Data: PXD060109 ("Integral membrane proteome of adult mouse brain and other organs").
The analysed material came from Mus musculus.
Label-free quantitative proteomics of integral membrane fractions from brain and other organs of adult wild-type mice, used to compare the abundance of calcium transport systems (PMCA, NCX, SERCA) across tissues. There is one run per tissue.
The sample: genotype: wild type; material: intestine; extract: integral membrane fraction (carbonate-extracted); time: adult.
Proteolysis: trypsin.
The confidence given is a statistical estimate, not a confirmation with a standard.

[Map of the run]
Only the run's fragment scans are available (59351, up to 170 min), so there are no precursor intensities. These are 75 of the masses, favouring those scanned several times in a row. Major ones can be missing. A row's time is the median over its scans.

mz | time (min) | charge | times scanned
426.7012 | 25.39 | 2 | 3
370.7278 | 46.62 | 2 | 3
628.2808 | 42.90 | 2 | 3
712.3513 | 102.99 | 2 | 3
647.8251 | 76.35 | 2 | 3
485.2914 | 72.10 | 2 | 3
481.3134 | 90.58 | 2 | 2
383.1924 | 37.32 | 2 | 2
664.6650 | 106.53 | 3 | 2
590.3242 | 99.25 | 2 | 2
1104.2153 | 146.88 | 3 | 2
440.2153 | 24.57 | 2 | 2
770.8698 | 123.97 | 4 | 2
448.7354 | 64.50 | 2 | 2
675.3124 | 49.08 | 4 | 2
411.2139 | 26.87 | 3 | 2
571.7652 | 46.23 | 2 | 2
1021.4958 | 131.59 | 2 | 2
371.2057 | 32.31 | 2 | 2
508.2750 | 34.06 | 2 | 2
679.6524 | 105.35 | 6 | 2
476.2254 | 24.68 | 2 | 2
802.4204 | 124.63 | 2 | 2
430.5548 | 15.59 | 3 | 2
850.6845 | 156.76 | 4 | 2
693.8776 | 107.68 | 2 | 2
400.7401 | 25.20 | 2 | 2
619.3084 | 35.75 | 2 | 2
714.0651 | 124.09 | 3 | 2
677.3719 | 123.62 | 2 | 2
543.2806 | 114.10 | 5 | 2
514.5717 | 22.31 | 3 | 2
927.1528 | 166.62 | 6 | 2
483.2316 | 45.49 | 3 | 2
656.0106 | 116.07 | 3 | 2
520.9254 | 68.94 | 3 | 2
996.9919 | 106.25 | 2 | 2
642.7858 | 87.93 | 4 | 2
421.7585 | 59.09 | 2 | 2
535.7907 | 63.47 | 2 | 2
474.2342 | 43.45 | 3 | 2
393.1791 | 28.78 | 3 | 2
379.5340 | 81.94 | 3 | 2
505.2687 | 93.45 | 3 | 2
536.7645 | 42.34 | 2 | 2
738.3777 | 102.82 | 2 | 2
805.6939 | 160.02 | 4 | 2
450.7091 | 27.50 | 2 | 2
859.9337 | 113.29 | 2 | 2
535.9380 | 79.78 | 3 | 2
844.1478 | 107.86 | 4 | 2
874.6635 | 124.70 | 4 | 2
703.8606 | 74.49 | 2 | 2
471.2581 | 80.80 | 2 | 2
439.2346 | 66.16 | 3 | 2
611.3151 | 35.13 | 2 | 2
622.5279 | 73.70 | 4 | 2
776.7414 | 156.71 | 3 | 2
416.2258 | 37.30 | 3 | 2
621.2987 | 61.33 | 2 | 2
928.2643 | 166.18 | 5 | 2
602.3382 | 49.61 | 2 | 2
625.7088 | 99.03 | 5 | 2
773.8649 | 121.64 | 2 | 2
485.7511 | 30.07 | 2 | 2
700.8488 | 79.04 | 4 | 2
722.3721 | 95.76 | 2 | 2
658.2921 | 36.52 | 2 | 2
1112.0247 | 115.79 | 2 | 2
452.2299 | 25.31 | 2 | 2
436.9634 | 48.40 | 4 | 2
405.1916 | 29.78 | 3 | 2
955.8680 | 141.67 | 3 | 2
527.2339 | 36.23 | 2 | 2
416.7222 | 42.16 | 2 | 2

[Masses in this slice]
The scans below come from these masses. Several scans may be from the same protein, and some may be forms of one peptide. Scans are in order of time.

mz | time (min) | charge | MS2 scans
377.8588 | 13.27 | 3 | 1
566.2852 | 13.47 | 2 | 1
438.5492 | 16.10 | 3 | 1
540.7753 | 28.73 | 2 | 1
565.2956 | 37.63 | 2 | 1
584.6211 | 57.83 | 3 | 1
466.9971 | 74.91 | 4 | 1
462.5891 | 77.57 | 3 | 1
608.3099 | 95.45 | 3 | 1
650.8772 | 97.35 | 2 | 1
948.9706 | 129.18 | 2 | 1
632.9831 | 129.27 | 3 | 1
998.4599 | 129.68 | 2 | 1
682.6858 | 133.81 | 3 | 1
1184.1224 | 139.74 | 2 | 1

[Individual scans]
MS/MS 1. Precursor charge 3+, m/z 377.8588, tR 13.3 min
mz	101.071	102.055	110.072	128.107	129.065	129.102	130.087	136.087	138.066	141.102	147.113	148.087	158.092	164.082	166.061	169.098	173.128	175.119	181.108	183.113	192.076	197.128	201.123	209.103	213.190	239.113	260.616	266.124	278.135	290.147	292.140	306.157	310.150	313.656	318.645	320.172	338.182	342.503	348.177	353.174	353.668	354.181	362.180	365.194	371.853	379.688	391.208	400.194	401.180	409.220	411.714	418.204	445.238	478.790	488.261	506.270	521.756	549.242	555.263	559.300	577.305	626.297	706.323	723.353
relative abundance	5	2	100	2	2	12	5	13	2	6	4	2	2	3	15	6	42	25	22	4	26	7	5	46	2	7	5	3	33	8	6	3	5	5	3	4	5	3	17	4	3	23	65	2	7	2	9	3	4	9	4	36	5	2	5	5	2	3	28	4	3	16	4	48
Fragment annotation:
* 175.119 = y1
* 290.147 = y2
* 418.204 = y3
* 555.263 = y4
* 278.135 = y4++
* 626.297 = y5
* 313.656 = y5++
* 723.353 = y6
* 362.180 = y6++
* 411.714 = y7++
* 354.181 = y9+++
* 209.103 = b2
* 310.150 = b3
* 409.220 = b4
* 506.270 = b5
* 577.305 = b6
* 158.092 = y1-NH3
* 400.194 = y3-H2O
* 401.180 = y3-NH3
* 706.323 = y6-NH3
* 353.174 = y6-H2O++
* 353.668 = y6-NH3++
* 521.756 = y9-H2O++
* 292.140 = b3-H2O
* 391.208 = b4-H2O
* 488.261 = b5-H2O
* 559.300 = b6-H2O
* 181.108 = a2
* 371.853 = p-H2O+++
* 141.102 = int(PA-CO)
* 169.098 = int(PA)
* 173.128 = int(TV-CO)
* 183.113 = int(TV-H2O)
* 197.128 = int(VP)
* 201.123 = int(TV)
* 239.113 = int(HT)
* 266.124 = int(HQ)
* 306.157 = int(PAH)
* 320.172 = int(HTV-H2O)
* 338.182 = int(HTV)
* 549.242 = int(PAHQD)
* 101.071 = immonium Q
* 110.072 = immonium H
ID: AHTVPAHQDR
P(correct): 0.99
Lower-ranked matches: nothing close

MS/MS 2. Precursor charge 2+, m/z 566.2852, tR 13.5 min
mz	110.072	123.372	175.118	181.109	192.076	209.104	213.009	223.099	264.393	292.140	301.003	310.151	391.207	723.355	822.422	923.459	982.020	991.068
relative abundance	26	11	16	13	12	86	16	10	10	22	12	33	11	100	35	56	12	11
Same neutral mass as scan 1, in a different charge state and at about the same time. Recurring here: scan 1's b2, b3, y1 and y6.
Fragment annotation:
* 175.118 = y1
* 723.355 = y6
* 822.422 = y7
* 923.459 = y8
* 209.104 = b2
* 310.151 = b3
* 292.140 = b3-H2O
* 391.207 = b4-H2O
* 181.109 = a2
* 110.072 = immonium H
ID: AHTVPAHQDR
P(correct): 0.90
Lower-ranked matches: nothing close

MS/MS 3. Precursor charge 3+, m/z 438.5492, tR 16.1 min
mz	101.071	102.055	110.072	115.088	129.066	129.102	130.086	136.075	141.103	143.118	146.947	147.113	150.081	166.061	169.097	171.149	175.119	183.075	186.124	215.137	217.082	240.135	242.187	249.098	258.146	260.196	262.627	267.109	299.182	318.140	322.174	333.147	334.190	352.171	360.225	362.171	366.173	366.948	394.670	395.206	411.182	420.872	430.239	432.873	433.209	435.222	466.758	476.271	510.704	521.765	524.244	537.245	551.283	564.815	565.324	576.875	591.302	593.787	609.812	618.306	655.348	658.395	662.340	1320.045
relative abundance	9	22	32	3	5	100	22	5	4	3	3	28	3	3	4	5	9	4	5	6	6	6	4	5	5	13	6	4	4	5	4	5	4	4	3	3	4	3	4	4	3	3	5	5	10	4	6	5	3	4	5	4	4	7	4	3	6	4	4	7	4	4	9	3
Fragment annotation:
* 147.113 = y1
* 260.196 = y2
* 476.271 = y4
* 591.302 = y5
* 662.340 = y6
* 258.146 = b2
* 395.206 = b3
* 524.244 = b4
* 262.627 = b4++
* 362.171 = b6++
* 129.102 = y1-H2O
* 130.086 = y1-NH3
* 242.187 = y2-H2O
* 240.135 = b2-H2O
* 318.140 = b5-NH3++
* 411.182 = b7-NH3++
* 432.873 = p-NH3+++
* 101.071 = immonium Q
* 102.055 = immonium E
* 110.072 = immonium H
ID: KEHEQADSEIK
P(correct): 0.99
Lower-ranked matches: nothing close

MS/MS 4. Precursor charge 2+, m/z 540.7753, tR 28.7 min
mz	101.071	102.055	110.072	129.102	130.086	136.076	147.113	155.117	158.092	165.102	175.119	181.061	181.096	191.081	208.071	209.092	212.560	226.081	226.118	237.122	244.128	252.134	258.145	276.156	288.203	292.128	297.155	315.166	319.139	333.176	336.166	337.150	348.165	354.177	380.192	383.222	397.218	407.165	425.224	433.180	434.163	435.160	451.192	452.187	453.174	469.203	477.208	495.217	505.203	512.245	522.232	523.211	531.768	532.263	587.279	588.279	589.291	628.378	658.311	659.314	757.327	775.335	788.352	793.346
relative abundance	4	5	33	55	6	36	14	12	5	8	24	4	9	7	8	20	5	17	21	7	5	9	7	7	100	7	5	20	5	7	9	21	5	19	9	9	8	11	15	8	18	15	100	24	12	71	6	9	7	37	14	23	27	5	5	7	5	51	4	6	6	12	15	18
Fragment annotation: none made
ID: no peptide assigned

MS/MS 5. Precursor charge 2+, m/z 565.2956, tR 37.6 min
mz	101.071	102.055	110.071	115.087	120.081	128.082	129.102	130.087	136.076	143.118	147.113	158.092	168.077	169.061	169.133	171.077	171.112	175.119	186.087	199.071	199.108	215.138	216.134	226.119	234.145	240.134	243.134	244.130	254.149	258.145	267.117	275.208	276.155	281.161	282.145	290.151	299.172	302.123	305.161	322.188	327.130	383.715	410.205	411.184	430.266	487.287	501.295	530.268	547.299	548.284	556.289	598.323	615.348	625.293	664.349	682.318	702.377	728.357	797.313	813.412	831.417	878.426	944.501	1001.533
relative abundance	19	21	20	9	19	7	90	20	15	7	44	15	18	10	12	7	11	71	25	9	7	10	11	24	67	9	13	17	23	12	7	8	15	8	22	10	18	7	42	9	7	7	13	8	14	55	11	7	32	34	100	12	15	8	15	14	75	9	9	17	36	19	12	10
Fragment annotation:
* 147.113 = y1
* 234.145 = y2
* 430.266 = y4
* 487.287 = y5
* 615.348 = y6
* 702.377 = y7
* 831.417 = y8
* 944.501 = y9
* 1001.533 = y10
* 186.087 = b2
* 299.172 = b3
* 129.102 = y1-H2O
* 130.087 = y1-NH3
* 216.134 = y2-H2O
* 598.323 = y6-NH3
* 813.412 = y8-H2O
* 168.077 = b2-H2O
* 169.061 = b2-NH3
* 281.161 = b3-H2O
* 282.145 = b3-NH3
* 410.205 = b4-H2O
* 411.184 = b4-NH3
* 625.293 = b6-H2O
* 682.318 = b7-H2O
* 878.426 = b9-H2O
* 101.071 = a1
* 158.092 = a2
* 556.289 = p-H2O++
* 143.118 = int(GL-CO)
* 171.112 = int(GL)
* 215.138 = int(LE-CO)
* 243.134 = int(LE)
* 254.149 = int(GPV)
* 102.055 = immonium E
ID: QGLESQGPVSK
P(correct): 0.99
Lower-ranked matches: nothing close

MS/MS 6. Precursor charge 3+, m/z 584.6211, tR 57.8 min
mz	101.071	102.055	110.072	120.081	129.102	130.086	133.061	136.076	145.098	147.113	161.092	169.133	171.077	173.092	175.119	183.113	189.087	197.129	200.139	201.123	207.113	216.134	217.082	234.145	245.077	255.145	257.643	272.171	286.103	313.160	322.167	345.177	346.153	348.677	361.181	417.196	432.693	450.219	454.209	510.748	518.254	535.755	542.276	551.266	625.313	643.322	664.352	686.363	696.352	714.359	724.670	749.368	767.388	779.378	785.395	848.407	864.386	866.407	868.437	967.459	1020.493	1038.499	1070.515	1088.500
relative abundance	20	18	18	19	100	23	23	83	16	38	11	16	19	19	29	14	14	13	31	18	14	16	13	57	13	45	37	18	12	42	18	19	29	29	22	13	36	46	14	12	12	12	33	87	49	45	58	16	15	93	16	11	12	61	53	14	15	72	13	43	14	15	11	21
Fragment annotation:
* 147.113 = y1
* 234.145 = y2
* 450.219 = y4
* 551.266 = y5
* 664.352 = y6
* 779.378 = y7
* 866.407 = y8
* 967.459 = y9
* 1038.499 = y10
* 346.153 = b3
* 542.276 = b5
* 643.322 = b6
* 322.167 = b6++
* 714.359 = b7
* 785.395 = b8
* 1088.500 = b11
* 129.102 = y1-H2O
* 130.086 = y1-NH3
* 216.134 = y2-H2O
* 345.177 = y3-H2O
* 173.092 = y3-H2O++
* 848.407 = y8-H2O
* 1020.493 = y10-H2O
* 510.748 = y10-H2O++
* 625.313 = b6-H2O
* 313.160 = b6-H2O++
* 696.352 = b7-H2O
* 348.677 = b7-H2O++
* 767.388 = b8-H2O
* 868.437 = b9-H2O
* 535.755 = b11-H2O++
* 686.363 = a7
* 161.092 = int(TS-CO)
* 169.133 = int(PV-CO)
* 171.077 = int(TS-H2O)
* 183.113 = int(VT-H2O)
* 189.087 = int(TS)
* 197.129 = int(PV)
* 201.123 = int(VT)
* 217.082 = int(SE)
* 417.196 = int(TSDL)
* 102.055 = immonium E
ID: KGC(cam)PVTAATSDLTSESK
P(correct): 0.99
Lower-ranked matches: nothing close

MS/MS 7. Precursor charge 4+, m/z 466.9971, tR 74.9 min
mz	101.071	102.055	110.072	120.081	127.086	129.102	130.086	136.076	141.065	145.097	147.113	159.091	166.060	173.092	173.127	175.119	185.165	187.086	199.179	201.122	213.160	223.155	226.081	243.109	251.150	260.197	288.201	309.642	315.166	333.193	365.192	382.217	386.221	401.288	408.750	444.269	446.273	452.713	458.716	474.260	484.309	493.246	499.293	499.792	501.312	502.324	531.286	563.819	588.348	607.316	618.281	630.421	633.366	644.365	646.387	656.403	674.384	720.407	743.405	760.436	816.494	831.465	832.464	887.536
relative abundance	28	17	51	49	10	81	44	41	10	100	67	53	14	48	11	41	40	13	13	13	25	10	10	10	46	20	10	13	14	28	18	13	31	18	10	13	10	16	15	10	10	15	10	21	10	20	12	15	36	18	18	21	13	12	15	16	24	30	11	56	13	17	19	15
Fragment annotation:
* 147.113 = y1
* 260.197 = y2
* 502.324 = y4
* 630.421 = y5
* 816.494 = y6
* 408.750 = y6++
* 887.536 = y7
* 444.269 = y7++
* 382.217 = y9+++
* 251.150 = b2
* 365.192 = b3
* 493.246 = b4
* 618.281 = b10++
* 129.102 = y1-H2O
* 130.086 = y1-NH3
* 484.309 = y4-H2O
* 499.293 = y8-H2O++
* 499.792 = y8-NH3++
* 563.819 = y9-H2O++
* 223.155 = a2
* 386.221 = int(AWK)
* 101.071 = immonium Q
* 102.055 = immonium E
* 110.072 = immonium H
* 159.091 = immonium W
ID: IHNQNNEQAWKEILK
P(correct): 0.99
Lower-ranked matches: nothing close

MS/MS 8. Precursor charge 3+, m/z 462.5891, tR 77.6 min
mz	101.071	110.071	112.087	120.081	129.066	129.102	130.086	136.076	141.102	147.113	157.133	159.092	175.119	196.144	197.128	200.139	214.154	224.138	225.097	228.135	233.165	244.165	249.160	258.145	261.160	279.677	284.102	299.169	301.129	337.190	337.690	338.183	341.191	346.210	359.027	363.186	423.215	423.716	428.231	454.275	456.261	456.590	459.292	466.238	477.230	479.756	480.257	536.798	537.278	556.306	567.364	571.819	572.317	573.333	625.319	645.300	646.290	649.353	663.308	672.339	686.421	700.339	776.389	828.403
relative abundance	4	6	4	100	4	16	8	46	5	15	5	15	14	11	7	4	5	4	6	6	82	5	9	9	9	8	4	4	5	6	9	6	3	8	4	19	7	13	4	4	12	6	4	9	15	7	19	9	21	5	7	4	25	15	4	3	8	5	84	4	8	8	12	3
Fragment annotation:
* 147.113 = y1
* 346.210 = y3
* 459.292 = y4
* 573.333 = y5
* 686.421 = y6
* 225.097 = b2
* 338.183 = b3
* 466.238 = b4
* 537.278 = b5
* 700.339 = b6
* 556.306 = b10++
* 129.102 = y1-H2O
* 130.086 = y1-NH3
* 258.145 = y2-NH3
* 456.590 = p-H2O+++
* 299.169 = int(NLA)
* 101.071 = immonium Q
* 110.071 = immonium H
* 136.076 = immonium Y
ID: SHLQAYLNLAQK
P(correct): 0.99
Lower-ranked matches: nothing close
Probably co-isolated: FIWNSEK/2 at m/z 462.23, with b2 261.160, y3 363.186, y4 477.230, y5 663.308, y6 776.389

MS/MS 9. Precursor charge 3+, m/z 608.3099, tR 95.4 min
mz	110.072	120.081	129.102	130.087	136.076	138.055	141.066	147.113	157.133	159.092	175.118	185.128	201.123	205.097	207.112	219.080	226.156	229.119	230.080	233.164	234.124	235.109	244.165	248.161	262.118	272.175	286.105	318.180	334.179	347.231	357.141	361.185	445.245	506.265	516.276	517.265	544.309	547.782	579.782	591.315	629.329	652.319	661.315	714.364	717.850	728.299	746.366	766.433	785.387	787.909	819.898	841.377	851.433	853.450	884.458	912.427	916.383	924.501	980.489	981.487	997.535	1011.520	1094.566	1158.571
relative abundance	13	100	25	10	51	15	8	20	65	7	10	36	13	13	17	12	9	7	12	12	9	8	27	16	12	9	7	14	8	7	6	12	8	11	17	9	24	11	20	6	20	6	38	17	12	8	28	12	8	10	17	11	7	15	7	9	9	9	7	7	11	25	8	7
Fragment annotation:
* 147.113 = y1
* 244.165 = y2
* 445.245 = y4
* 516.276 = y5
* 853.450 = y8
* 924.501 = y9
* 1011.520 = y10
* 506.265 = y10++
* 1158.571 = y11
* 579.782 = y11++
* 661.315 = y12++
* 717.850 = y13++
* 746.366 = y14++
* 819.898 = y15++
* 185.128 = b2
* 129.102 = y1-H2O
* 130.087 = y1-NH3
* 226.156 = y2-H2O
* 547.782 = y11-CH4SO++
* 714.364 = y14-CH4SO++
* 157.133 = a2
* 205.097 = int(FG)
* 318.180 = int(LFG)
* 334.179 = int(GLY)
* 110.072 = immonium H
* 120.081 = immonium F
* 136.076 = immonium Y
ID: ALFGLYM(ox)SASHIASNPK
P(correct): 0.99
Lower-ranked matches: nothing close

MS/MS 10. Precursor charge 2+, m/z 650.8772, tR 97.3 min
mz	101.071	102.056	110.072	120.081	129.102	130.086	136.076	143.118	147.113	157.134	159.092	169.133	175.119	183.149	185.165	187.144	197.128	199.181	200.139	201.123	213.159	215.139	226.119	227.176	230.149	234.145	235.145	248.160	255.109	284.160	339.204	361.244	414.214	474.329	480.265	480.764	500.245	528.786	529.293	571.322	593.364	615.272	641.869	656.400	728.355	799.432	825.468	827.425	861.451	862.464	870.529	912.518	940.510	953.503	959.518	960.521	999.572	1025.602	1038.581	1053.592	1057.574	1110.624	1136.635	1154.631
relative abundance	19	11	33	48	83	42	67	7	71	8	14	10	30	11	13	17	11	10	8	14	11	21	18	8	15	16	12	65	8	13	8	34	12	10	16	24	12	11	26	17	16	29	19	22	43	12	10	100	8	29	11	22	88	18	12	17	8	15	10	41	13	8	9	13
Fragment annotation:
* 147.113 = y1
* 248.160 = y2
* 361.244 = y3
* 474.329 = y4
* 593.364 = y10++
* 500.245 = b4
* 615.272 = b5
* 728.355 = b6
* 827.425 = b7
* 414.214 = b7++
* 940.510 = b8
* 1053.592 = b9
* 1154.631 = b10
* 129.102 = y1-H2O
* 130.086 = y1-NH3
* 230.149 = y2-H2O
* 255.109 = b2-NH3
* 1136.635 = b10-H2O
* 799.432 = a7
* 912.518 = a8
* 1025.602 = a9
* 641.869 = p-H2O++
* 185.165 = int(IV-CO)
* 187.144 = int(LT-CO)
* 197.128 = int(LT-H2O)
* 199.181 = int(IL-CO)
* 213.159 = int(IV)
* 215.139 = int(LT)
* 227.176 = int(IL)
ID: DRLDDIVILTK
P(correct): 0.99
Lower-ranked matches: nothing close

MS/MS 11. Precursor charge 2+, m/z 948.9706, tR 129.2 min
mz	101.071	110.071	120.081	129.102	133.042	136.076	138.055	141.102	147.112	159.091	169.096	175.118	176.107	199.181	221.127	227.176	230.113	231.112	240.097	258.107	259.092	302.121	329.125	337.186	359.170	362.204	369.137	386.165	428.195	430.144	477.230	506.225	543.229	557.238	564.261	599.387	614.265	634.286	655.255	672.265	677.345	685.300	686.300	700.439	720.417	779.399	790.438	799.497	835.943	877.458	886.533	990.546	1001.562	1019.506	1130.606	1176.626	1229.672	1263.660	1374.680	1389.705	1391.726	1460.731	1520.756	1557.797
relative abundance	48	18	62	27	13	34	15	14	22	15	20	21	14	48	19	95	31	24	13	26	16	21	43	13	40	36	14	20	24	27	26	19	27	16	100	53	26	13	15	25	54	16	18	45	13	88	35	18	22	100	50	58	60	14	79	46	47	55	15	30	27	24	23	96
Fragment annotation:
* 147.112 = y1
* 362.204 = y3
* 477.230 = y4
* 564.261 = y5
* 677.345 = y6
* 790.438 = y7
* 877.458 = y8
* 990.546 = y9
* 1176.626 = y10
* 1263.660 = y11
* 1391.726 = y12
* 1520.756 = y13
* 506.225 = b4
* 634.286 = b5
* 129.102 = y1-H2O
* 1374.680 = y12-NH3
* 231.112 = b2-H2O
* 359.170 = b3-H2O
* 221.127 = a2
* 386.165 = int(QEQ)
* 101.071 = immonium Q
* 120.081 = immonium F
* 159.091 = immonium W
ID: FTQEQSWLSLISDSQK
P(correct): 0.99
Lower-ranked matches: nothing close
Probably co-isolated: LLLPAC(cam)VEDSVTPITLR/2 at m/z 949.03, with y1 175.118, b2 227.176, y5 599.387, y6 700.439, y8 886.533, y9 1001.562, y10 1130.606, y11 1229.672, y12 1389.705, y14 1557.797

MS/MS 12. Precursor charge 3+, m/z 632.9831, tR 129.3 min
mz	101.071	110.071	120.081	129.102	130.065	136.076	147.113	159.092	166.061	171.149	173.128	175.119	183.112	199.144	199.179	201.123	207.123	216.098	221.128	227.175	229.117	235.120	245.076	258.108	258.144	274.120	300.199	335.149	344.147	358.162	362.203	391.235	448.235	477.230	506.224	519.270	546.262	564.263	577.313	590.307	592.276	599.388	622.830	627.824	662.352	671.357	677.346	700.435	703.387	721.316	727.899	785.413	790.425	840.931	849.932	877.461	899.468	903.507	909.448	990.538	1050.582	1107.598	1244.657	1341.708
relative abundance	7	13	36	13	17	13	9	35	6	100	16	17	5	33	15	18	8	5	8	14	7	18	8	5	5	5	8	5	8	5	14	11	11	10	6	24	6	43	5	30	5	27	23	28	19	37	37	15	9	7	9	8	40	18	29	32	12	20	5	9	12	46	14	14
The same neutral mass as scan 11, in a different charge state and at about the same time. Shared peaks include that scan's y1, y3, y4, y5, y6, y7, y8 and y9.
Fragment annotation:
* 147.113 = y1
* 362.203 = y3
* 477.230 = y4
* 564.263 = y5
* 677.346 = y6
* 790.425 = y7
* 877.461 = y8
* 990.538 = y9
* 506.224 = b4
* 721.316 = b6
* 129.102 = y1-H2O
* 258.144 = y2-NH3
* 274.120 = y5-NH3++
* 221.128 = a2
* 101.071 = immonium Q
* 120.081 = immonium F
* 159.092 = immonium W
ID: FTQEQSWLSLISDSQK
P(correct): 0.99
Lower-ranked matches: nothing close
Probably co-isolated: VVEDLPHGFLSLAALC(cam)R/3 at m/z 633.00, with y1 175.119, b2 199.144, y2 335.149, y3 448.235, y4 519.270, y5 590.307, y6 703.387, y8 903.507, y9 1050.582, y10 1107.598, y11 1244.657, y12 1341.708

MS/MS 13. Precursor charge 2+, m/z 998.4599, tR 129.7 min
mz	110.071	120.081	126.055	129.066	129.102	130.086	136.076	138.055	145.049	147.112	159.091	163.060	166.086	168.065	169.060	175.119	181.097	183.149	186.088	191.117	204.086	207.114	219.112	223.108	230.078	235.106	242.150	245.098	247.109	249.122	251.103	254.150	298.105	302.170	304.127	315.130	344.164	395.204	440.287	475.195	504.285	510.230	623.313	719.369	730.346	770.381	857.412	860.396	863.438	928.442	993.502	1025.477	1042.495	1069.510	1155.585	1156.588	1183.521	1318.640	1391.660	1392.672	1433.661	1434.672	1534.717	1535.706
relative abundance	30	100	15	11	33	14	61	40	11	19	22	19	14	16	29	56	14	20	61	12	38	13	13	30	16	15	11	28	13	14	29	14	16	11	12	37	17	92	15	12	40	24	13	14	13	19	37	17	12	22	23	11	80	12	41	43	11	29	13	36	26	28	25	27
Fragment annotation:
* 175.119 = y1
* 395.204 = y3
* 510.230 = y4
* 623.313 = y5
* 770.381 = y6
* 857.412 = y7
* 928.442 = y8
* 1042.495 = y9
* 1155.585 = y10
* 1318.640 = y11
* 1433.661 = y12
* 1534.717 = y13
* 186.088 = b2
* 315.130 = b3
* 1025.477 = y9-NH3
* 169.060 = b2-NH3
* 298.105 = b3-NH3
* 207.114 = int(SF-CO)
* 235.106 = int(SF)
* 249.122 = int(FT)
* 120.081 = immonium F
* 136.076 = immonium Y
* 1156.588 = y10 M+1
* 1434.672 = y12 M+1
ID: GQEFTDYINASFIDGYR
P(correct): 0.99
Lower-ranked matches: nothing close

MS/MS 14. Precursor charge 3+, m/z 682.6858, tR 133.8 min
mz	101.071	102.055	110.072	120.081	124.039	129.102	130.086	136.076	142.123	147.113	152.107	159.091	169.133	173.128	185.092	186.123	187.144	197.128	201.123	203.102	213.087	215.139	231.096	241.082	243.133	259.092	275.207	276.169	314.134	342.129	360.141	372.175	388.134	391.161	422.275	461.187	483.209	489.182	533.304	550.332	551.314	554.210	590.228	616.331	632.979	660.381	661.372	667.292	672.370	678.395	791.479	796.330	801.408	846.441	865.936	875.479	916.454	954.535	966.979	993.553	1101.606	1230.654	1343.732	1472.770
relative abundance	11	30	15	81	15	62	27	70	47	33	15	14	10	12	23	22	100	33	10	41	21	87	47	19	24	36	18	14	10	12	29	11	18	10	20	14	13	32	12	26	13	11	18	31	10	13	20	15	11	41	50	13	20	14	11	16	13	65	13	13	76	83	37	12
Fragment annotation:
* 147.113 = y1
* 275.207 = y2
* 422.275 = y3
* 550.332 = y4
* 678.395 = y5
* 791.479 = y6
* 954.535 = y7
* 1101.606 = y8
* 551.314 = y8++
* 1230.654 = y9
* 1343.732 = y10
* 672.370 = y10++
* 1472.770 = y11
* 801.408 = y12++
* 865.936 = y13++
* 916.454 = y14++
* 966.979 = y15++
* 215.139 = b2
* 129.102 = y1-H2O
* 130.086 = y1-NH3
* 533.304 = y4-NH3
* 661.372 = y5-NH3
* 197.128 = b2-H2O
* 187.144 = a2
* 185.092 = int(TT-H2O)
* 203.102 = int(TT)
* 213.087 = int(TE-H2O)
* 231.096 = int(TE)
* 241.082 = int(EE-H2O)
* 243.133 = int(EI)
* 259.092 = int(EE)
* 276.169 = int(FK)
* 342.129 = int(TEE-H2O)
* 360.141 = int(TEE)
* 372.175 = int(EEI)
* 388.134 = int(EEE)
* 461.187 = int(TTEE)
* 489.182 = int(TEEE)
* 101.071 = immonium Q
* 102.055 = immonium E
* 120.081 = immonium F
* 136.076 = immonium Y
ID: ITTEEEIEFYIQQFKK
P(correct): 0.99
Lower-ranked matches: nothing close

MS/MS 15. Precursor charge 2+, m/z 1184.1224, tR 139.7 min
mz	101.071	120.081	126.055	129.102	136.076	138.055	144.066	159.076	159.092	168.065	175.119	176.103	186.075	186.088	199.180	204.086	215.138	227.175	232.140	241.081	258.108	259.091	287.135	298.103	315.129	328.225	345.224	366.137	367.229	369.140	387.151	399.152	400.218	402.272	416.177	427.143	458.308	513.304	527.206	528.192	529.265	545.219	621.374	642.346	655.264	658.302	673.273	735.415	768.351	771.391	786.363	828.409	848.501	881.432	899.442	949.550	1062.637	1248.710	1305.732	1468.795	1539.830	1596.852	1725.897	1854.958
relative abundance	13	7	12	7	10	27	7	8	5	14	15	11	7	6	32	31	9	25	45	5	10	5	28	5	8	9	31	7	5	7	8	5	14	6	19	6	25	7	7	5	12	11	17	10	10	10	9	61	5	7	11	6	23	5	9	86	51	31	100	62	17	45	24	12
Fragment annotation:
* 175.119 = y1
* 232.140 = y2
* 345.224 = y3
* 458.308 = y4
* 621.374 = y5
* 735.415 = y6
* 848.501 = y7
* 949.550 = y8
* 1062.637 = y9
* 1248.710 = y10
* 1305.732 = y11
* 1468.795 = y12
* 1539.830 = y13
* 1596.852 = y14
* 1725.897 = y15
* 1854.958 = y16
* 227.175 = b2
* 328.225 = b3
* 513.304 = b5
* 642.346 = b6
* 771.391 = b7
* 828.409 = b8
* 899.442 = b9
* 367.229 = b4-H2O
* 881.432 = b9-H2O
* 199.180 = a2
* 159.076 = int(TG)
* 186.088 = int(GQ)
* 215.138 = int(IT)
* 241.081 = int(EE-H2O)
* 258.108 = int(QE)
* 259.091 = int(EE)
* 287.135 = int(TGQ)
* 315.129 = int(GQE)
* 369.140 = int(QEE-H2O)
* 387.151 = int(QEE)
* 400.218 = int(ITGQ)
* 416.177 = int(TGQE)
* 101.071 = immonium Q
* 136.076 = immonium Y
* 159.092 = immonium W
ID: IITGQEEGAYGWITINYLLGR
P(correct): 0.99
Lower-ranked matches: nothing close

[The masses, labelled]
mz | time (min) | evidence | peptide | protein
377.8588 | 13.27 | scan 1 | AHTVPAHQDR | Hccs
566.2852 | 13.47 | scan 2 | AHTVPAHQDR | Hccs
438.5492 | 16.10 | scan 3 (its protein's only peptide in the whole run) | KEHEQADSEIK | Trip11 (rests on one peptide)
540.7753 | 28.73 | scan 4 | unknown | -
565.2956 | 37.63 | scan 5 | QGLESQGPVSK | Tmem161b
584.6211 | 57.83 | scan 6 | KGC(cam)PVTAATSDLTSESK | Hccs
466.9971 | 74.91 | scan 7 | IHNQNNEQAWKEILK | Hccs
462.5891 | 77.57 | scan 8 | SHLQAYLNLAQK | Tmem161b
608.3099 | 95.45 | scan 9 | ALFGLYM(ox)SASHIASNPK | Emc2
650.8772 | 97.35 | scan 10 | DRLDDIVILTK | Lysmd3
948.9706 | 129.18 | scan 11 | FTQEQSWLSLISDSQK | Entpd1
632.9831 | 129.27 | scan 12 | FTQEQSWLSLISDSQK | Entpd1
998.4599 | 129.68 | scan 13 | GQEFTDYINASFIDGYR | Ptpre
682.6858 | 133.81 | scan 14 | ITTEEEIEFYIQQFKK | Ephx2
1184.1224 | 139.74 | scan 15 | IITGQEEGAYGWITINYLLGR | Entpd1

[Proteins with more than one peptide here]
- Scans 1, 2, 6 and 7: 3 peptides of Holocytochrome c-type synthase (Hccs, P53702). These scans cover residues 37-63 and 157-171 of its 272 residues.
- Scans 5 and 8: 2 peptides of Transmembrane protein 161B (Tmem161b, Q8C2L6). These scans cover residues 215-225 and 332-343 of its 487 residues.
- Scans 11, 12 and 15: 2 peptides of Ectonucleoside triphosphate diphosphohydrolase 1 (Entpd1, P55772). These scans cover residues 168-204 of its 510 residues.